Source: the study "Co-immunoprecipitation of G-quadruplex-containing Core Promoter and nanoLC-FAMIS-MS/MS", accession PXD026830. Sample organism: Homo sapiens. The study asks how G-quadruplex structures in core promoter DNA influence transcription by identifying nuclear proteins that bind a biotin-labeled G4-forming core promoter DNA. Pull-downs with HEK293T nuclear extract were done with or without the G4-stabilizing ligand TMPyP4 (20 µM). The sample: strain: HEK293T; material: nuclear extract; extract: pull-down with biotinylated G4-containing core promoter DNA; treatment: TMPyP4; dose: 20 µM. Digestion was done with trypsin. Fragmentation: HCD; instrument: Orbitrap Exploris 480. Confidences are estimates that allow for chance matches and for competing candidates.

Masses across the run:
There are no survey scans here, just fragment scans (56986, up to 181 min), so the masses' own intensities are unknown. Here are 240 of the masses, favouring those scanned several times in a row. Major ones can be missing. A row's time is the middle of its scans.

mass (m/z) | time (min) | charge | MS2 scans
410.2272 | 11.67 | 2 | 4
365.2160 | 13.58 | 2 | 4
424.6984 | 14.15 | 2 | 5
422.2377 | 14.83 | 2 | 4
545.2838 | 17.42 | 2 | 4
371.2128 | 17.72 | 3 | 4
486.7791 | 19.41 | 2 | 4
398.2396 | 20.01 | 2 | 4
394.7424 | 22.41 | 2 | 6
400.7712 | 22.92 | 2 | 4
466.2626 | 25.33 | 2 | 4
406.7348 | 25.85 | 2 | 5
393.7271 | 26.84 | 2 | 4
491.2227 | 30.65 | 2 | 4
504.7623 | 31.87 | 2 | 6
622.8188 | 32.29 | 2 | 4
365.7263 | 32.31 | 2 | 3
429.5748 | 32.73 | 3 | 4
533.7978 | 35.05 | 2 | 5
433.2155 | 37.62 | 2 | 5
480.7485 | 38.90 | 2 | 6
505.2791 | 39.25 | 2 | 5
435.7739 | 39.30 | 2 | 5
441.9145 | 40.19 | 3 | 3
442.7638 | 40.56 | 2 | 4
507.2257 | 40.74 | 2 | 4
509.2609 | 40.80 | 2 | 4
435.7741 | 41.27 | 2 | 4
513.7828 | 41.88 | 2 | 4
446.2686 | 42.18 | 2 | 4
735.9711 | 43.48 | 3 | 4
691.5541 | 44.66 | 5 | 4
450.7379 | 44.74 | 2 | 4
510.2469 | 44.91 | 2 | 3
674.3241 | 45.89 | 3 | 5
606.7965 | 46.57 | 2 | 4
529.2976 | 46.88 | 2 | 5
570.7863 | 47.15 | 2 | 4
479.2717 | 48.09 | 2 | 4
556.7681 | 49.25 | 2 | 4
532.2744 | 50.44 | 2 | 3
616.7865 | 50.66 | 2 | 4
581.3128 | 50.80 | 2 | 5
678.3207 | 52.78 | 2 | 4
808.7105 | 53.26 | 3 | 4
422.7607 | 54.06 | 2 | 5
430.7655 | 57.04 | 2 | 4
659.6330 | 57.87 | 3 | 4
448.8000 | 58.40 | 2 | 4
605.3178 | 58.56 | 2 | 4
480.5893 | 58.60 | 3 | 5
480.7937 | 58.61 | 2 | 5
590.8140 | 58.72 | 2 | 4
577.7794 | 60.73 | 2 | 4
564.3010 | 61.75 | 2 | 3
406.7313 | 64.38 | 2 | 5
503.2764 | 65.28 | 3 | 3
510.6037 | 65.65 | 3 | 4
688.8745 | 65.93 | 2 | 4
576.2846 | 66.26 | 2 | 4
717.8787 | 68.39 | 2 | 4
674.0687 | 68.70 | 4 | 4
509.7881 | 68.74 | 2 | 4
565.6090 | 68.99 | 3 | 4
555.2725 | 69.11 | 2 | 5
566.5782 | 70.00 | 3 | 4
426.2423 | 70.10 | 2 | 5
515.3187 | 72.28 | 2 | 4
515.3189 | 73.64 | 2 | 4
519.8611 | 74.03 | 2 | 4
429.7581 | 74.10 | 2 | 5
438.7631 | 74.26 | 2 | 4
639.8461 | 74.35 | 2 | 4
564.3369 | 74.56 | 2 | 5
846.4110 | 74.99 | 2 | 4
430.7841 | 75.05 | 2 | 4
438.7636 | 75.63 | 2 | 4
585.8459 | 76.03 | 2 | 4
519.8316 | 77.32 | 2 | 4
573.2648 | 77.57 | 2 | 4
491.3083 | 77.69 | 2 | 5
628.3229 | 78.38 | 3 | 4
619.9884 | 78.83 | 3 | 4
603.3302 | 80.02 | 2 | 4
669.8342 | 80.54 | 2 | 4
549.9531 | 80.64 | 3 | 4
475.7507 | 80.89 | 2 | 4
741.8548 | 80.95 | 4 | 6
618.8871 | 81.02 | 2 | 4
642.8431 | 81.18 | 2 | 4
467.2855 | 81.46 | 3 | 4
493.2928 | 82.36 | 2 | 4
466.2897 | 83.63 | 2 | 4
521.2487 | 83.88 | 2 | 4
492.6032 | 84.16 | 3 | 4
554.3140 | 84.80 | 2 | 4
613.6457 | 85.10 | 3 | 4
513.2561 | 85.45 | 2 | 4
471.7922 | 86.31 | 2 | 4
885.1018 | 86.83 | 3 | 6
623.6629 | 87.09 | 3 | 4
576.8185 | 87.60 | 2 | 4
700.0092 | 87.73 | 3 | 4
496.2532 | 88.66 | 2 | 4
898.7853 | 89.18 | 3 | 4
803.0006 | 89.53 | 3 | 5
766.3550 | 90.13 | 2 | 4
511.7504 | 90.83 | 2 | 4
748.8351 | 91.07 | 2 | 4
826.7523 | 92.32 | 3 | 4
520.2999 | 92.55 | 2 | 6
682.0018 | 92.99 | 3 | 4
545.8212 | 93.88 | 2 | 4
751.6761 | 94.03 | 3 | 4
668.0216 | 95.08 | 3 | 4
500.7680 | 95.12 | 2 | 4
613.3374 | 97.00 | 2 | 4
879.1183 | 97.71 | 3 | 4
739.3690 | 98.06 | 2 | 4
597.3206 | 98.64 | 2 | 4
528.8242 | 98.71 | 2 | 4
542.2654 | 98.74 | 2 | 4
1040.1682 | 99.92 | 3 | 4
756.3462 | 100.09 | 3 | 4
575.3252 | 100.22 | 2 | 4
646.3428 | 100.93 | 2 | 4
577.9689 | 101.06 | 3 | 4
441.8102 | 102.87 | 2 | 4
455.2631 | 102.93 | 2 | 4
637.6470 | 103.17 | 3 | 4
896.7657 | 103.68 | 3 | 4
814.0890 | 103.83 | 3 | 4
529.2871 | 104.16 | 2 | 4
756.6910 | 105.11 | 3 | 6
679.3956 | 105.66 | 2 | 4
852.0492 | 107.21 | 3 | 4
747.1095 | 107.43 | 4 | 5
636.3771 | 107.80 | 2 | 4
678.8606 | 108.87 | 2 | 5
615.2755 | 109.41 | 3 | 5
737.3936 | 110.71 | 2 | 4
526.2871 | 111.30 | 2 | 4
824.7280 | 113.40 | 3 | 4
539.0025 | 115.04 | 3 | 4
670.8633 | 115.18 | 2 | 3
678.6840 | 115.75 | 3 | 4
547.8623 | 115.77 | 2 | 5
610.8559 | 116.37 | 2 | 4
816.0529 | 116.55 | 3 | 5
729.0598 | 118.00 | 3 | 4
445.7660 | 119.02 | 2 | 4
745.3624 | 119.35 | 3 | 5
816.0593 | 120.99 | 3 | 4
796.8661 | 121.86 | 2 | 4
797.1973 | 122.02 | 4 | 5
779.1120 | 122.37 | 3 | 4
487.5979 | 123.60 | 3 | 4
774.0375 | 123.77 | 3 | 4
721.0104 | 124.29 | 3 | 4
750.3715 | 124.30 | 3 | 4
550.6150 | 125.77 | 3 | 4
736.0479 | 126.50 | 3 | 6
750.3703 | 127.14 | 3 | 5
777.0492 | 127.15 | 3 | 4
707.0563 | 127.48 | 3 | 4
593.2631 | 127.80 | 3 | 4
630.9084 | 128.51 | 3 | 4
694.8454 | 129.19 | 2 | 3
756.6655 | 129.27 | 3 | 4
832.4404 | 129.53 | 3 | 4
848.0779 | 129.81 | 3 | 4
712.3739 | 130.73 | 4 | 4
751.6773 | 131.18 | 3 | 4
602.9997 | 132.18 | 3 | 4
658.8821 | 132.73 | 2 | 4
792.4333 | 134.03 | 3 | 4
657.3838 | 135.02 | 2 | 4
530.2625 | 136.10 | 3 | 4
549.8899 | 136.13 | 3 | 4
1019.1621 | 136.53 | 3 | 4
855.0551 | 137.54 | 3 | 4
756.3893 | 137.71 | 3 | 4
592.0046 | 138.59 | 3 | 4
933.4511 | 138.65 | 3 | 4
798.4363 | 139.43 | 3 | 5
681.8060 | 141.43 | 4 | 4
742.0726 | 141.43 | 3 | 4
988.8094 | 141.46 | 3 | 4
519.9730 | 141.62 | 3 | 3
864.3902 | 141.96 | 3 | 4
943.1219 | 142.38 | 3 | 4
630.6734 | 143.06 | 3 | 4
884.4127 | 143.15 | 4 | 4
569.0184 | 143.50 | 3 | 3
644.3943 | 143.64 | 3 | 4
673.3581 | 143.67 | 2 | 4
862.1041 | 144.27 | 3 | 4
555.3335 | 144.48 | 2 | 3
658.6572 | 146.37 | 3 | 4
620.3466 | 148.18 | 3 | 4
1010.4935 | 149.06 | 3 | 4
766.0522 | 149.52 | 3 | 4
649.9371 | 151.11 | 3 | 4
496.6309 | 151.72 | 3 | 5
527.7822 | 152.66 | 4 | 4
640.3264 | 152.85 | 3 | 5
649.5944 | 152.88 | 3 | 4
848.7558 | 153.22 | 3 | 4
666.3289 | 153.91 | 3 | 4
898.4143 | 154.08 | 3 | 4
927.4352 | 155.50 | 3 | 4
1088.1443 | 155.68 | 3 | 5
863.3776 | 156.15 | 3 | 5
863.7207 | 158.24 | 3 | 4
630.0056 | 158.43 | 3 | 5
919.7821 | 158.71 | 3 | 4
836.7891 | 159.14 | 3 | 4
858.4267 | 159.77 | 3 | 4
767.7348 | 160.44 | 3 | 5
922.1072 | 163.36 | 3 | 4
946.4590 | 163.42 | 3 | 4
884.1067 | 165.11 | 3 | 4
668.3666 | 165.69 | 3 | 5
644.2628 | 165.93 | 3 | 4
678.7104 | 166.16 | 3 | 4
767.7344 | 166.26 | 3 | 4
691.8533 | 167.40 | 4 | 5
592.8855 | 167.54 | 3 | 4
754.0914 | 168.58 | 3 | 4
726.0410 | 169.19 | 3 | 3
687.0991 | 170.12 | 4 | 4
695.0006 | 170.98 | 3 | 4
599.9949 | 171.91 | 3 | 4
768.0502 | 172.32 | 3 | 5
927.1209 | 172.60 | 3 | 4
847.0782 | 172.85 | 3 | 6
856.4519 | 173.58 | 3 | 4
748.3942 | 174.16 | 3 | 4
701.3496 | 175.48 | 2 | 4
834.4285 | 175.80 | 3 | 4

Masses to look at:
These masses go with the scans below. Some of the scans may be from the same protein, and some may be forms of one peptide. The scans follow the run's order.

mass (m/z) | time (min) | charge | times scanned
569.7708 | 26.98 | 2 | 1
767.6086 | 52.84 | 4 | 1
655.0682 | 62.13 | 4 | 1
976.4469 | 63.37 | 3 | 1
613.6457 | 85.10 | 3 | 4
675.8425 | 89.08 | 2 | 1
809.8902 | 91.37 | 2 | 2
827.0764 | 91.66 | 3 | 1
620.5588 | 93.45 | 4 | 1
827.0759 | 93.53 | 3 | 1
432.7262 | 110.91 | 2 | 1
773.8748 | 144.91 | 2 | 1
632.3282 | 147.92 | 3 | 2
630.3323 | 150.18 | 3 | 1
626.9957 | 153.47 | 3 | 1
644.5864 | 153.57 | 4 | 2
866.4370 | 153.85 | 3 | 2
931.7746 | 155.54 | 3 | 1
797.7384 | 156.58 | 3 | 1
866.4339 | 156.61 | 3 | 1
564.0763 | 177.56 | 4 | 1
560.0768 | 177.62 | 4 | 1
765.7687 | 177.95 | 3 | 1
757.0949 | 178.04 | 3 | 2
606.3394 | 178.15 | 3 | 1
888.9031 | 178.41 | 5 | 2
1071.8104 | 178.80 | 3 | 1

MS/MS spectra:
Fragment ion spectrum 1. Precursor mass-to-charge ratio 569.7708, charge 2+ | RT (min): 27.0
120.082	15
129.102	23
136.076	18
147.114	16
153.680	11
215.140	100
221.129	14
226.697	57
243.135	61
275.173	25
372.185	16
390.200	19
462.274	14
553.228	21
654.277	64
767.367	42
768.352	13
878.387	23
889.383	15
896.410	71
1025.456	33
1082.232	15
Best hit: LEELTM(diox)DGAK
Conf.: highly likely
Protein: Nucleolar protein 56 (NOP56, O00567)
Peak identities: {"a2+": 215.140, "y8+": 896.410, "y6+": 654.277, "b2+": 243.135, "y7+": 767.367, "y9+": 1025.456, "y3+": 275.173, "y1-H2O+": 129.102, "y5+": 553.228, "y4+": 390.200, "y4-H2O+": 372.185, "y1+": 147.114}

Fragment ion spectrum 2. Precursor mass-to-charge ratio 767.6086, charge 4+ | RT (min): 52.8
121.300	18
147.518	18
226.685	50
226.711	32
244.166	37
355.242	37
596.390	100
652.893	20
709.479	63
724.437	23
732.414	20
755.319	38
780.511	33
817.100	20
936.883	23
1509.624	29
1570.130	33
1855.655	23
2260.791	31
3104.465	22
Best hit: RLAALALASSENSSSTPEEC(cam)EEM(ox)SEKPK
Conf.: about even
Protein: Nucleolar protein 56 (NOP56, O00567), if the peptide is right
Peak identities: {"b6+": 596.390, "b7+": 709.479, "b7++": 355.242, "y2+": 244.166, "b8+": 780.511}

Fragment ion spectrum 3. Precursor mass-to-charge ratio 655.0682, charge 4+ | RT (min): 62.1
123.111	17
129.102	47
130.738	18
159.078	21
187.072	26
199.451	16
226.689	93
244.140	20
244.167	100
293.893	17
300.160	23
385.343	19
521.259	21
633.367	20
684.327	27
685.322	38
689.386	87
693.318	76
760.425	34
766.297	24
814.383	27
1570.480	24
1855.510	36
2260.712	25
Best hit: KSFSKEELM(ox)SSDLEETAGSTSIPK
Conf.: about even
Protein: Nucleolar protein 56 (NOP56, O00567), if the peptide is right
Peak identities: {"y2+": 244.167, "y7+": 689.386, "b12++": 693.318, "y1-H2O+": 129.102, "y8+": 760.425, "b14++": 814.383}

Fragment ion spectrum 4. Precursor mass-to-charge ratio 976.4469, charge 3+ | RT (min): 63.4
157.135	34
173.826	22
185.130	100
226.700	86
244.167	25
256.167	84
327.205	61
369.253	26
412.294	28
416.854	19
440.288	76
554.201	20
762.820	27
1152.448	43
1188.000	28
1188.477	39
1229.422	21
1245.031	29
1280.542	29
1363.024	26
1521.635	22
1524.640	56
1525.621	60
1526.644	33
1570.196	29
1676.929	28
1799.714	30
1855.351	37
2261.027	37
Best hit: LAALALASSENSSSTP(ox)EEC(cam)EEM(ox)SEKPK
Conf.: less likely
Protein: Nucleolar protein 56 (NOP56, O00567), if the peptide is right
Peak identities: {"b2+": 185.130, "b3+": 256.167, "b5+": 440.288, "int(AALA)": 327.205, "y12+": 1524.640, "y20++": 1152.448, "a2+": 157.135, "y15+": 1799.714, "a5+": 412.294, "y21++": 1188.000, "y12++": 762.820, "b4+": 369.253, "y2+": 244.167}

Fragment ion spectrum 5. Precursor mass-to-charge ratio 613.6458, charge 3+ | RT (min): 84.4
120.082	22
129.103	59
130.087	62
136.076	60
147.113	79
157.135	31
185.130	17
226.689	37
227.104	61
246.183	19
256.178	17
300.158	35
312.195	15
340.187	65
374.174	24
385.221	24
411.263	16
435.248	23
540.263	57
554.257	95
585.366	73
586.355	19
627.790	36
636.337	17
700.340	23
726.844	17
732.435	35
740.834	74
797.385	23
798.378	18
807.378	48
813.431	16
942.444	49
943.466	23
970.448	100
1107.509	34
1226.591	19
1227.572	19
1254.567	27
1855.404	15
Best hit: VREW(ox)YGYHFPELVK
Conf.: more likely than not
Protein: Nucleolar protein 56 (NOP56, O00567), if the peptide is right
Peak identities: {"b7+": 970.448, "b8++": 554.257, "y1+": 147.113, "b11++": 740.834, "y5+": 585.366, "int(PEL)": 340.187, "y1-NH3+": 130.087, "int(PE)": 227.104, "imm Y": 136.076, "y1-H2O+": 129.103, "a7+": 942.444, "b6+": 807.378, "b9++": 627.790, "y6+": 732.435, "b8+": 1107.509, "b9+": 1254.567, "b3+": 385.221, "int(FPE)": 374.174, "b12++": 797.385, "y7++": 435.248, "imm F": 120.082, "y2+": 246.183, "b2+": 256.178}

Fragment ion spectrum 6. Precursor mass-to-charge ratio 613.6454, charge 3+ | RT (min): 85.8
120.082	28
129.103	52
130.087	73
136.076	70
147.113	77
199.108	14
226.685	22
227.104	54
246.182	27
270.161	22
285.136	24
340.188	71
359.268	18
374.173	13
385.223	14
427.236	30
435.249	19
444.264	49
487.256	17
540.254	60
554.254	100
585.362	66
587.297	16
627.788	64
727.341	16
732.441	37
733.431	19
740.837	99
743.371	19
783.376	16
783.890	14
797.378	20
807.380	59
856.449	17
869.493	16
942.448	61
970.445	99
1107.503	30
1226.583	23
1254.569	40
Best hit: VREW(ox)YGYHFPELVK
Conf.: highly likely
Protein: Nucleolar protein 56 (NOP56, O00567)
Peak identities: {"b8++": 554.254, "b11++": 740.837, "b7+": 970.445, "y1+": 147.113, "y1-NH3+": 130.087, "int(PEL)": 340.188, "imm Y": 136.076, "y5+": 585.362, "b9++": 627.788, "a7+": 942.448, "b6+": 807.380, "int(PE)": 227.104, "y1-H2O+": 129.103, "b9+": 1254.569, "y6+": 732.441, "b8+": 1107.503, "imm F": 120.082, "y2+": 246.182, "int(HF)": 285.136, "a9+": 1226.583, "b12++": 797.378, "y7++": 435.249, "y3+": 359.268, "int(FPEL)": 487.256, "b4+": 587.297, "y7+": 869.493, "y12-H2O++": 783.376, "int(PE-CO)": 199.108, "b3+": 385.223, "int(FPE)": 374.173}

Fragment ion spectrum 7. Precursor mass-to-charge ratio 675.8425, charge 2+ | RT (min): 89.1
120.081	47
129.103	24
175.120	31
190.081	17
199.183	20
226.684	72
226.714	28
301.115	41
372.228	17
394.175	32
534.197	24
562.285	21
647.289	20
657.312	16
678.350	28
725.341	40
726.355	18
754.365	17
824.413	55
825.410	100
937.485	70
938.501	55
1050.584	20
Best hit: DGQILVYC(cam)LNR
Conf.: almost certain
Protein: Midasin (MDN1, Q9NU22)
Peak identities: {"y7+": 937.485, "y6+": 824.413, "b3+": 301.115, "y5+": 725.341, "y1+": 175.120, "y4+": 562.285, "y8+": 1050.584}

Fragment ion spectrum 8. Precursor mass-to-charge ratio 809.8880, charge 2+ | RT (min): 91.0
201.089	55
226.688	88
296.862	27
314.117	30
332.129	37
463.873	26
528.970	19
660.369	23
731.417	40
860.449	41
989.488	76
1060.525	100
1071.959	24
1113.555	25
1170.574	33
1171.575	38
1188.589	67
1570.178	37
Best hit: EAMVQAEEAAAEITR
Conf.: almost certain
Protein: Nucleolar protein 56 (NOP56, O00567)
Peak identities: {"y10+": 1060.525, "y9+": 989.488, "y11+": 1188.589, "b2+": 201.089, "y8+": 860.449, "y7+": 731.417, "y11-NH3+": 1171.575, "b3+": 332.129, "y11-H2O+": 1170.574, "b3-H2O+": 314.117, "y6+": 660.369}

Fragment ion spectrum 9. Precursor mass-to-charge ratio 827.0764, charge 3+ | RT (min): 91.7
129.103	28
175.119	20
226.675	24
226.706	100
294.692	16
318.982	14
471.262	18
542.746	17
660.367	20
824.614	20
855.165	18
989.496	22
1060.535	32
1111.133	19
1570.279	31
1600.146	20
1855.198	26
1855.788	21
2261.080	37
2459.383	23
Relative to scan 8, this peptide measures about 860.45 Da heavier. Shared peaks include scan 8's y6+, y9+ and y10+.
Best hit: KNLDVM(ox)KEAM(ox)VQAEEAAAEITR
Conf.: about even
Protein: Nucleolar protein 56 (NOP56, O00567), if the peptide is right
Peak identities: {"y10+": 1060.535, "y9+": 989.496, "y6+": 660.367, "y1+": 175.119, "b4+": 471.262}

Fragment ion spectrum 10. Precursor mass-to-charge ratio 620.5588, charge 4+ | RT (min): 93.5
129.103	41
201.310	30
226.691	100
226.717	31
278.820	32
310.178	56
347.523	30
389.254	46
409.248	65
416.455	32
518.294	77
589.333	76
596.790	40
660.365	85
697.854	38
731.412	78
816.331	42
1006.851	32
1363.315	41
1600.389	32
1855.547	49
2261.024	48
Best hit: KNLDVM(ox)KEAM(ox)VQAEEAAAEITR
Conf.: highly likely
Protein: Nucleolar protein 56 (NOP56, O00567)
Peak identities: {"y6+": 660.365, "y7+": 731.412, "y4+": 518.294, "y5+": 589.333, "y3+": 389.254, "b10++": 596.790}

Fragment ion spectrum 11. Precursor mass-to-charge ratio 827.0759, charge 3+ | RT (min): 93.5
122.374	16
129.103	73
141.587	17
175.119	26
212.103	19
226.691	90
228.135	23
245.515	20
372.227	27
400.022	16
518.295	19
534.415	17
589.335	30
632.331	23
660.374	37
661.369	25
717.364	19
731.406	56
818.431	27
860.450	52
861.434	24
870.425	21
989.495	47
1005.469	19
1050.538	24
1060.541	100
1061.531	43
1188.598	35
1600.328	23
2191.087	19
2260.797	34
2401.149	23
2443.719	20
The same neutral mass as scan 10, in a different charge state and at about the same time. Shared peaks include that scan's y4+, y5+, y6+ and y7+.
Best hit: KNLDVM(ox)KEAM(ox)VQAEEAAAEITR
Conf.: highly likely
Protein: Nucleolar protein 56 (NOP56, O00567)
Peak identities: {"y10+": 1060.541, "y7+": 731.406, "y8+": 860.450, "y9+": 989.495, "y6+": 660.374, "y11+": 1188.598, "y5+": 589.335, "y3-NH3+": 372.227, "y1+": 175.119, "int(NL)": 228.135, "b6+": 717.364, "y4+": 518.295}

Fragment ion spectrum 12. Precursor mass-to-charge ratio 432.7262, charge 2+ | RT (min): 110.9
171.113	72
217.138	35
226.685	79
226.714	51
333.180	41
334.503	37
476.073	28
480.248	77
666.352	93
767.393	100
Best hit: PTSVFGEK
Conf.: almost certain
Protein: Nucleolar protein 56 (NOP56, O00567)
Peak identities: {"y7+": 767.393, "y6+": 666.352, "y4+": 480.248, "a2+": 171.113, "y3+": 333.180}

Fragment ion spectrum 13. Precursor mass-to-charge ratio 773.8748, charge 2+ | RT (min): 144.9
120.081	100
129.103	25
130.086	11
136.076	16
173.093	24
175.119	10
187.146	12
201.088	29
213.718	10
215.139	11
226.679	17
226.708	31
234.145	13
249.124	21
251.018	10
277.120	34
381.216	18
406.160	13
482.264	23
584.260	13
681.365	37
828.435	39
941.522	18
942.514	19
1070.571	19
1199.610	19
Best hit: EAFEELFAQTFSK
Conf.: almost certain
Protein: Midasin (MDN1, Q9NU22)
Peak identities: {"imm F": 120.081, "y7+": 828.435, "y6+": 681.365, "int(FE)": 277.120, "b2+": 201.088, "y1-H2O+": 129.103, "a2+": 173.093, "y4+": 482.264, "int(TF)": 249.124, "y9+": 1070.571, "y10+": 1199.610, "y8+": 941.522, "y3+": 381.216, "y2+": 234.145, "y1-NH3+": 130.086}

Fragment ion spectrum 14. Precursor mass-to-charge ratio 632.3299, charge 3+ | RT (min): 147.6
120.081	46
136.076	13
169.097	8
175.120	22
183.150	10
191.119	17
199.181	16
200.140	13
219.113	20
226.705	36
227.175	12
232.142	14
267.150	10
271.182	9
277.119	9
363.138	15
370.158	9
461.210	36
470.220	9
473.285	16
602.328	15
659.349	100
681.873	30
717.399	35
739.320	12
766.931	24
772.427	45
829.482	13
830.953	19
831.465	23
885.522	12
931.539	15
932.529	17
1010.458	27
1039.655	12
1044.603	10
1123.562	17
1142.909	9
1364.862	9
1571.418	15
Best hit: none found

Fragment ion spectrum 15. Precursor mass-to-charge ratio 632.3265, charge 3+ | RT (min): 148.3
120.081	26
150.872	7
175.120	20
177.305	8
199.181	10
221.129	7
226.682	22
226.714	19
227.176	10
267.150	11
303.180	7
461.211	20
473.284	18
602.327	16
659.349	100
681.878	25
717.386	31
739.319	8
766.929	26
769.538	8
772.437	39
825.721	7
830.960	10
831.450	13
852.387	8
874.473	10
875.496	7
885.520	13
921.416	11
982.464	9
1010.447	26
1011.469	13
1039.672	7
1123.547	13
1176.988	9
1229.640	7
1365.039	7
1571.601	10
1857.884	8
Best hit: none found

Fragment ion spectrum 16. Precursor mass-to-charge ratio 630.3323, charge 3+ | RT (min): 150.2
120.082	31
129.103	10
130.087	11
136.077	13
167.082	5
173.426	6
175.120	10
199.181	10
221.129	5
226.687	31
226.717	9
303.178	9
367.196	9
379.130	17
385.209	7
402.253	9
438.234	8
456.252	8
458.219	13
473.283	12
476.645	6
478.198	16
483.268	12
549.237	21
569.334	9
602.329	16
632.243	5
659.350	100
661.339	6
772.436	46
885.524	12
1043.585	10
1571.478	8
Best hit: M(diox)SQVAPSLSALIGEAVGAR
Conf.: highly likely
Protein: Nucleolar protein 56 (NOP56, O00567)
Peak identities: {"y7+": 659.350, "y8+": 772.436, "b5+": 549.237, "b3+": 379.130, "b4+": 478.198, "y6+": 602.329, "y9+": 885.524, "y5+": 473.283, "y11+": 1043.585, "y1+": 175.120, "y4+": 402.253, "y3+": 303.178, "int(PSLSAL)": 569.334, "y5-NH3+": 456.252, "int(PSLS)": 385.209}

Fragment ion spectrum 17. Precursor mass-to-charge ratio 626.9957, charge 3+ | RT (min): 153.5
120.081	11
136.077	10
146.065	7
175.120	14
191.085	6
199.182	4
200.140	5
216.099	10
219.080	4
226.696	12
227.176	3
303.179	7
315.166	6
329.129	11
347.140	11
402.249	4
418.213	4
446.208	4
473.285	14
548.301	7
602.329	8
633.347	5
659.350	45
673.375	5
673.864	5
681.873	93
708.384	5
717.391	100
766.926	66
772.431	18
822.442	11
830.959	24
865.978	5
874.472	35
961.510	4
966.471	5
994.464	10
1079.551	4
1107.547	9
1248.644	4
Best hit: none found

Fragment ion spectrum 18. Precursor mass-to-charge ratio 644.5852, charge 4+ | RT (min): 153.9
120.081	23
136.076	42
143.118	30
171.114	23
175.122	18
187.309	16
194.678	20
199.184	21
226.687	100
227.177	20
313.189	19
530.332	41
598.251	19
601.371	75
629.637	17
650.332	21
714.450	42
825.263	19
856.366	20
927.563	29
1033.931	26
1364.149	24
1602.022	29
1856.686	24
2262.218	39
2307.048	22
Best hit: IGAAIQEELGYNC(cam)QTGGVIAEILR
Conf.: highly likely
Protein: Nucleolar protein 56 (NOP56, O00567)
Peak identities: {"y5+": 601.371, "imm Y": 136.076, "y6+": 714.450, "y4+": 530.332, "a2+": 143.118, "y9+": 927.563, "b2+": 171.114, "int(IL)": 227.177, "b4+": 313.189, "y1+": 175.122}

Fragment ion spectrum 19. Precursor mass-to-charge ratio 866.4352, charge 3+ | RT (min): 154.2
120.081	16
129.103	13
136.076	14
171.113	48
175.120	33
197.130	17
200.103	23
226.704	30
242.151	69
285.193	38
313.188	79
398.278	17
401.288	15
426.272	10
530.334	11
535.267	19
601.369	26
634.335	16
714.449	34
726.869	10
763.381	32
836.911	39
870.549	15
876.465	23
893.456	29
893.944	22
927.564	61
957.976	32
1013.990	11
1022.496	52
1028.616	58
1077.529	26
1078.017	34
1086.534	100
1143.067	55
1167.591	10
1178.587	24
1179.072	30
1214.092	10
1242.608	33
Best hit: unknown

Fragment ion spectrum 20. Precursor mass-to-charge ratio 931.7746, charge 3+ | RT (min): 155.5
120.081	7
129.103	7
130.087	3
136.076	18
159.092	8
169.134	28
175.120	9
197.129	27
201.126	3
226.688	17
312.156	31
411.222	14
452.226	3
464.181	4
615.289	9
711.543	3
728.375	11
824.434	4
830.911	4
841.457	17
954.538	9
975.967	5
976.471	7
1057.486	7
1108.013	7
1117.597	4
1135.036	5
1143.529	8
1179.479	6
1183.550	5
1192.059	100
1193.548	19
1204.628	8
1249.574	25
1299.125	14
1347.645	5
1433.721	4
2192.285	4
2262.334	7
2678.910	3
Best hit: VPVDPATYGQFYGGDSYIILYNYR and a sodium ion in place of a proton (+21.982 Da), position not fixed by the fragments
Conf.: highly likely
Protein: Gelsolin (GSN, P06396)
Peak identities: {"y20++": 1192.059, "int(PVD)": 312.156, "a2+": 169.134, "b2+": 197.129, "y21++": 1249.574, "imm Y": 136.076, "y6+": 841.457, "b4+": 411.222, "y5+": 728.375, "y7+": 954.538, "y1+": 175.120, "y4+": 615.289, "y19++": 1143.529, "y9+": 1204.628, "y18++": 1108.013, "y17++": 1057.486, "y16++ iso1": 976.471, "imm F": 120.081, "y20-NH3++": 1183.550, "y23++": 1347.645, "y16++": 975.967, "y8+": 1117.597, "y6-NH3+": 824.434, "y3+": 452.226}

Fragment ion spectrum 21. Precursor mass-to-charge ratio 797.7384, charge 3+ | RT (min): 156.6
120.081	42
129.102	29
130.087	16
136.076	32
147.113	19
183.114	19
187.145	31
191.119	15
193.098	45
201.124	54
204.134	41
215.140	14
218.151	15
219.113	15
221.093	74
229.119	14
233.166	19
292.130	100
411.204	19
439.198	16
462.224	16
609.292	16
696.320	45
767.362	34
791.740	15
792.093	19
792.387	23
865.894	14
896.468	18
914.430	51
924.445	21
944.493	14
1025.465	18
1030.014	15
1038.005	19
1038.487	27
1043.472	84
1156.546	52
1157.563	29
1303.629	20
Best hit: no peptide assigned

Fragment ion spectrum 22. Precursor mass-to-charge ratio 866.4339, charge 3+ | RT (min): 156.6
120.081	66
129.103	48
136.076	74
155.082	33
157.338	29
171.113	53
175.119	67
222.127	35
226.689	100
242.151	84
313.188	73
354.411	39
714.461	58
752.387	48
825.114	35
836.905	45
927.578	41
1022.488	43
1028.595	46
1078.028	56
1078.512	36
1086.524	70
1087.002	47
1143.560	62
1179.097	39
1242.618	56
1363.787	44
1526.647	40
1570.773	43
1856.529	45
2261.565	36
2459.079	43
Best hit: IGAAIQEELGYNC(cam)QTGGVIAEILR + a sodium ion in place of a proton (+21.982 Da) (site open)
Conf.: about even
Protein: Nucleolar protein 56 (NOP56, O00567), if the peptide is right
Peak identities: {"b3+": 242.151, "imm Y": 136.076, "b4+": 313.188, "y19++": 1086.524, "y1+": 175.119, "y6+": 714.461, "y23++": 1242.618, "b2+": 171.113, "y18++": 1022.488, "y9+": 927.578}

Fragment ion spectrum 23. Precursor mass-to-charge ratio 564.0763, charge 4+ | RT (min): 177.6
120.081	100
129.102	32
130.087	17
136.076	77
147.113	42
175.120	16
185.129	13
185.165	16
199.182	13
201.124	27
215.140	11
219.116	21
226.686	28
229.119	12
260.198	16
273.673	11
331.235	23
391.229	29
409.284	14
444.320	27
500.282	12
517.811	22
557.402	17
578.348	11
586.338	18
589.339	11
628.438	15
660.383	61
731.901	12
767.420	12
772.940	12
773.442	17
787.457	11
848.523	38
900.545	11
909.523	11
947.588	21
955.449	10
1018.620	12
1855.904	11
Best hit: M(ox)VLLHVLFEHAVGYALLALK
Conf.: almost certain
Protein: Nucleolar protein 56 (NOP56, O00567)
Peak identities: {"imm F": 120.081, "imm Y": 136.076, "y1+": 147.113, "y8+": 848.523, "y1-H2O+": 129.102, "y4+": 444.320, "y3+": 331.235, "a2+": 219.116, "y9+": 947.588, "y14++ iso1": 773.442, "y1-NH3+": 130.087, "y5+": 557.402, "y2+": 260.198, "y6+": 628.438, "b4-CH4SO+": 409.284, "int(AL)": 185.129, "y14++": 772.940, "b13++": 731.901, "y10+": 1018.620, "y11++": 578.348}

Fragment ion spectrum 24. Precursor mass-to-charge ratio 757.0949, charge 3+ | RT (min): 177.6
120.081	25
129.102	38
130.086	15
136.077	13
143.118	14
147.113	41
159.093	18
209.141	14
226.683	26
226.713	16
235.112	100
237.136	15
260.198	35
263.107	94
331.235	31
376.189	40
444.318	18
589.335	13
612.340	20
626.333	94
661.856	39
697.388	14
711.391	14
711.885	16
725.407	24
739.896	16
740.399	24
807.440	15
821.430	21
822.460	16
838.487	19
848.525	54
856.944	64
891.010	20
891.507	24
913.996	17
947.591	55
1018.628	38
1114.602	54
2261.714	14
Compared with scan 23, the neutral mass is about 15.99 Da heavier. Recurring here: that scan's y1+, y2+, y3+, y4+, y8+, y9+ and y10+. Moved by the same mass, divided by the ion's charge: that scan's b13++ to 739.896.
Best hit: M(diox)VLLHVLFEHAVGYALLALK
Conf.: highly likely
Protein: Nucleolar protein 56 (NOP56, O00567)
Peak identities: {"a2+": 235.112, "b2+": 263.107, "b5+": 626.333, "b15++": 856.944, "y9+": 947.591, "b9+": 1114.602, "y8+": 848.525, "y1+": 147.113, "b3+": 376.189, "b11++": 661.856, "y10+": 1018.628, "y1-H2O+": 129.102, "y2+": 260.198, "y3+": 331.235, "imm F": 120.081, "y16++ iso1": 891.507, "b13++ iso1": 740.399, "b6+": 725.407, "b14++": 821.430, "y16++": 891.010, "b7+": 838.487, "y4+": 444.318, "b13++": 739.896, "y1-NH3+": 130.086, "int(HV)": 237.136, "b12++": 711.391, "int(HV-CO)": 209.141, "imm Y": 136.077}

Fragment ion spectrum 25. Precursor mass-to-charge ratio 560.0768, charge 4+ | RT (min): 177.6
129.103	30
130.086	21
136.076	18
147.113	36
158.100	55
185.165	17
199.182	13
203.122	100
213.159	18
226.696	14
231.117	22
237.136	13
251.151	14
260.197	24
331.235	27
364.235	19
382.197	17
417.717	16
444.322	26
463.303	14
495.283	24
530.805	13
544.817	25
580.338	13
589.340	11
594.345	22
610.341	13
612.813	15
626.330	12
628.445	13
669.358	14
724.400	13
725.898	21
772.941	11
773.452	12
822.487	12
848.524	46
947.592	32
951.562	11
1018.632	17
Compared with scan 23, the neutral mass is about 16.00 Da lighter. The peaks in common include scan 23's y2+, y3+, y4+, y6+, y8+, y9+, y10+ and y14++.
Best hit: MVLLHVLFEHAVGYALLALK
Conf.: almost certain
Protein: Nucleolar protein 56 (NOP56, O00567)
Peak identities: {"a2+": 203.122, "y8+": 848.524, "y1+": 147.113, "y9+": 947.592, "y1-H2O+": 129.103, "y3+": 331.235, "y4+": 444.322, "y2+": 260.197, "b5+": 594.345, "b2+": 231.117, "y1-NH3+": 130.086, "int(LLH)": 364.235, "imm Y": 136.076, "int(VL)": 213.159, "y10+": 1018.632, "int(VL-CO)": 185.165, "int(VLLH)": 463.303, "int(LH)": 251.151, "y6+": 628.445, "int(HV)": 237.136, "b10++": 610.341, "y15++": 822.487, "y14++": 772.941}

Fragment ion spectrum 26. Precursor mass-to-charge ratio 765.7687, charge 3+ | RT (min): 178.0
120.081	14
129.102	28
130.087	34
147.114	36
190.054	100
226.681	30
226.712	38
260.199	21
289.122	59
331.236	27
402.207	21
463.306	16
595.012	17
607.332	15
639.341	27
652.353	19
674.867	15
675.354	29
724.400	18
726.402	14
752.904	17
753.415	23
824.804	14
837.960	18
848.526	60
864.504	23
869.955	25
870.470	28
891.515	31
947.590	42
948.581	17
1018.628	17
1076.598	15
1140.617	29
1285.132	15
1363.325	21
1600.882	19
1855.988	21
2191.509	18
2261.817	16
Relative to scan 23, this peptide measures about 42.01 Da heavier. Recurring here: scan 23's y1+, y2+, y3+, y8+, y9+ and y10+. Moved by the same mass, divided by the ion's charge: scan 23's b13++ to 752.904.
Best hit: (ac)-M(ox)VLLHVLFEHAVGYALLALK
Conf.: almost certain
Protein: Nucleolar protein 56 (NOP56, O00567)
Peak identities: {"b1+": 190.054, "y8+": 848.526, "b2+": 289.122, "y9+": 947.590, "y1+": 147.114, "y1-NH3+": 130.087, "b9+": 1140.617, "y1-H2O+": 129.102, "y3+": 331.236, "b10++": 639.341, "b15++": 869.955, "b7+": 864.504, "b3+": 402.207, "y2+": 260.199, "b5+": 652.353, "b12++": 724.400, "b13++": 752.904, "y10+": 1018.628, "int(VLLH)": 463.306, "b11++": 674.867, "imm F": 120.081}

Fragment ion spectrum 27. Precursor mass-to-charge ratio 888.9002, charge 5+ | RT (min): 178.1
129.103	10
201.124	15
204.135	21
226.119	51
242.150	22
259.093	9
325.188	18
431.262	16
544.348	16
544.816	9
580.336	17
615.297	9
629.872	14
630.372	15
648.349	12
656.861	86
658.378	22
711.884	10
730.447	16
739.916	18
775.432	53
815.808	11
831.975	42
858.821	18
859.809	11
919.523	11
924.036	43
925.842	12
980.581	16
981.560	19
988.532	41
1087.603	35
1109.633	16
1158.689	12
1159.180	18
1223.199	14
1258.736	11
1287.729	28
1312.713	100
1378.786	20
Best hit: VLLHVLFEHAVGYALLALKEVEEISLLQPQVEESVLNLGK
Conf.: highly likely
Protein: Nucleolar protein 56 (NOP56, O00567)
Peak identities: {"y12+": 1312.713, "y12++": 656.861, "b14++": 775.432, "int(QP)": 226.119, "b17++": 924.036, "b15++": 831.975, "y9+": 988.532, "y10+": 1087.603, "b23++": 1287.729, "int(LQ)": 242.150, "b12++": 658.378, "y2+": 204.135, "b25-H2O++": 1378.786, "b23+++": 858.821, "b13++": 739.916, "int(PQV)": 325.188, "b10++": 580.336, "y4+": 431.262, "b18++": 980.581, "y5+": 544.348, "y7+": 730.447, "int(IS)": 201.124, "b11++ iso1": 630.372, "b22++": 1223.199, "b11++": 629.872, "y12-NH3++": 648.349, "b21++": 1158.689, "b11+": 1258.736, "b22+++": 815.808, "y13-H2O++": 711.884, "y1-H2O+": 129.103, "int(EE)": 259.093, "b9++": 544.816}

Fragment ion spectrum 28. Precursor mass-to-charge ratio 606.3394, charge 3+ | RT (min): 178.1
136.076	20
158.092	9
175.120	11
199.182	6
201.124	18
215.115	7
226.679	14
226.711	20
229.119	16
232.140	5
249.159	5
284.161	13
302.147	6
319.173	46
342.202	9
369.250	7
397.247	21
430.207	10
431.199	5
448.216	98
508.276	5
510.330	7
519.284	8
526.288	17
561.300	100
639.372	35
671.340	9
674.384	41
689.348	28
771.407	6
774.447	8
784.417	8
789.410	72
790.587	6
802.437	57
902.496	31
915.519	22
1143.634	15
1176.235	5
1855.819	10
Best hit: IPSVIEYILDLLESGR
Conf.: almost certain
Protein: SWI/SNF-related matrix-associated actin-dependent regulator of chromatin subfamily A-like protein 1 (SMARCAL1, Q9NZC9)
Peak identities: {"y5+": 561.300, "y4+": 448.216, "y7+": 789.410, "b7+": 802.437, "y3+": 319.173, "y6+": 674.384, "b6+": 639.372, "y8+": 902.496, "int(PSVIEY)": 689.348, "b8+": 915.519, "b4+": 397.247, "imm Y": 136.076, "int(LD-CO)": 201.124, "int(PSVIE)": 526.288, "int(LD)": 229.119, "b10+": 1143.634, "int(PSV)": 284.161, "y1+": 175.120, "y4-H2O+": 430.207, "y1-NH3+": 158.092, "int(VIE)": 342.202, "int(IEYI)": 519.284, "a4+": 369.250, "y2-NH3+": 215.115, "b5+": 510.330, "y3-NH3+": 302.147, "y7-H2O+": 771.407, "y2+": 232.140}

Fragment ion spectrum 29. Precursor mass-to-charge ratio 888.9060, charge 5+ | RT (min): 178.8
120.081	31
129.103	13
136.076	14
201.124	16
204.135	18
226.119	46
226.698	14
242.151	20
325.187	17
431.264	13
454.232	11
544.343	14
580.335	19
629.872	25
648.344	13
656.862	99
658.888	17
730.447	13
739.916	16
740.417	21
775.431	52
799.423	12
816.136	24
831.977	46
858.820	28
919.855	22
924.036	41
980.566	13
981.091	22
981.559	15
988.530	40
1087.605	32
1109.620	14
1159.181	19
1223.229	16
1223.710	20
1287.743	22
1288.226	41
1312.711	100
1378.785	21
The same precursor as scan 27. Shared peaks include scan 27's y2+, y4+, y5+, y7+, y9+, y10+, y12+ and y12++.
Best hit: VLLHVLFEHAVGYALLALKEVEEISLLQPQVEESVLNLGK
Conf.: highly likely
Protein: Nucleolar protein 56 (NOP56, O00567)
Peak identities: {"y12+": 1312.711, "y12++": 656.862, "b14++": 775.431, "int(QP)": 226.119, "b15++": 831.977, "b17++": 924.036, "y9+": 988.530, "y10+": 1087.605, "imm F": 120.081, "b23+++": 858.820, "b11++": 629.872, "b25-H2O++": 1378.785, "b13++ iso1": 740.417, "int(LQ)": 242.151, "b10++": 580.335, "y2+": 204.135, "int(PQV)": 325.187, "b13++": 739.916, "int(IS)": 201.124, "imm Y": 136.076, "y5+": 544.343, "y1-H2O+": 129.103, "y7+": 730.447, "y12-NH3++": 648.344, "y4+": 431.264, "b18++": 980.566, "int(PQVE)": 454.232}

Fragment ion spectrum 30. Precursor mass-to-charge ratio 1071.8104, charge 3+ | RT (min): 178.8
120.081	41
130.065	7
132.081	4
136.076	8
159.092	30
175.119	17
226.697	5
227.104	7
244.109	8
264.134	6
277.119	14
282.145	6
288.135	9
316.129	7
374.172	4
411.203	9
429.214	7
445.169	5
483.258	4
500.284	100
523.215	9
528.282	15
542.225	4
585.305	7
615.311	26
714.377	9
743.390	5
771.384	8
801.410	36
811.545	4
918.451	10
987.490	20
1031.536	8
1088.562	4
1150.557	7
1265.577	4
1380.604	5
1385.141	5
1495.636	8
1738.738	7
Best hit: (pyro)-QGFEPPSFVGWFLGWDDDYWSVDPLDR
Conf.: almost certain
Protein: Gelsolin (GSN, P06396)
Peak identities: {"y4+": 500.284, "imm F": 120.081, "y7+": 801.410, "imm W": 159.092, "y5+": 615.311, "y8+": 987.490, "y1+": 175.119, "int(PPSFV)": 528.282, "int(FE)": 277.119, "a3+": 288.135, "y6+": 714.377, "imm Y": 136.076, "y12+": 1495.636, "int(GW)": 244.109, "y9+": 1150.557, "int(PPSF)": 429.214, "int(PPSFVG)": 585.305, "int(EP)": 227.104, "y14+": 1738.738, "b3+": 316.129, "int(PPS)": 282.145, "int(PPS-H2O)": 264.134, "b4+": 445.169, "y11+": 1380.604, "y23++": 1385.141, "y4-NH3+": 483.258, "b5+": 542.225, "y10+": 1265.577, "int(FEP)": 374.172}

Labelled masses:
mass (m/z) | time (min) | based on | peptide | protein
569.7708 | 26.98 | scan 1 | LEELTM(diox)DGAK | NOP56
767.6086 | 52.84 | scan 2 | RLAALALASSENSSSTPEEC(cam)EEM(ox)SEKPK (uncertain) | NOP56, if the peptide is right
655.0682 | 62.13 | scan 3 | KSFSKEELM(ox)SSDLEETAGSTSIPK (uncertain) | NOP56, if the peptide is right
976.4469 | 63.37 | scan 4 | LAALALASSENSSSTP(ox)EEC(cam)EEM(ox)SEKPK (only a guess) | NOP56, if the peptide is right
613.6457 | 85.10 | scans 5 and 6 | VREW(ox)YGYHFPELVK | NOP56
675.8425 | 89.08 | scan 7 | DGQILVYC(cam)LNR | MDN1
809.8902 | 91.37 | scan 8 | EAMVQAEEAAAEITR | NOP56
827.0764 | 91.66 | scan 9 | KNLDVM(ox)KEAM(ox)VQAEEAAAEITR (uncertain) | NOP56, if the peptide is right
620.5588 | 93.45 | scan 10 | KNLDVM(ox)KEAM(ox)VQAEEAAAEITR | NOP56
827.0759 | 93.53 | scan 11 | KNLDVM(ox)KEAM(ox)VQAEEAAAEITR | NOP56
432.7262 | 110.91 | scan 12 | PTSVFGEK | NOP56
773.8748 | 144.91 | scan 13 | EAFEELFAQTFSK | MDN1
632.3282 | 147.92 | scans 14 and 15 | not assigned | -
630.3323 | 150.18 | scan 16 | M(diox)SQVAPSLSALIGEAVGAR | NOP56
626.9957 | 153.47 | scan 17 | not assigned | -
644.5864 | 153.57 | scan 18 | IGAAIQEELGYNC(cam)QTGGVIAEILR | NOP56
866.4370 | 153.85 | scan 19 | not assigned | -
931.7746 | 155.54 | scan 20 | VPVDPATYGQFYGGDSYIILYNYR and a sodium ion in place of a proton (+21.982 Da), position not fixed by the fragments | GSN
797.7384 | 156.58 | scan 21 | not assigned | -
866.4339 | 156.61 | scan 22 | IGAAIQEELGYNC(cam)QTGGVIAEILR with a sodium ion in place of a proton (+21.982 Da); the site is not settled (only a guess) | NOP56, if the peptide is right
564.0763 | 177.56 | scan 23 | M(ox)VLLHVLFEHAVGYALLALK | NOP56
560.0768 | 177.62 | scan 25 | MVLLHVLFEHAVGYALLALK | NOP56
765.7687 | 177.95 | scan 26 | (ac)-M(ox)VLLHVLFEHAVGYALLALK | NOP56
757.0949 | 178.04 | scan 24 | M(diox)VLLHVLFEHAVGYALLALK | NOP56
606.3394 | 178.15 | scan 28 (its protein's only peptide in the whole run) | IPSVIEYILDLLESGR | SMARCAL1 (rests on one peptide)
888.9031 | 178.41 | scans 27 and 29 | VLLHVLFEHAVGYALLALKEVEEISLLQPQVEESVLNLGK | NOP56
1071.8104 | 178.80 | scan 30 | (pyro)-QGFEPPSFVGWFLGWDDDYWSVDPLDR | GSN

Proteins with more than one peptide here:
- Scans 1, 6, 8, 10, 11, 12, 16, 18, 23, 24, 25, 26, 27 and 29: 9 peptides of Nucleolar protein 56 (NOP56, O00567). These scans cover residues 1-41, 100-123, 189-202, 231-240, 289-307, 389-396 and 416-437 of its 594 residues. Scans 2, 3, 4, 5, 9 and 22 may belong here too.
- Scans 7 and 13: 2 peptides of Midasin (MDN1, Q9NU22). These scans cover residues 730-742 and 2457-2467 of its 5596 residues.
- Scans 20 and 30: 2 peptides of Gelsolin (GSN, P06396). These scans cover residues 458-481 and 749-775 of its 782 residues.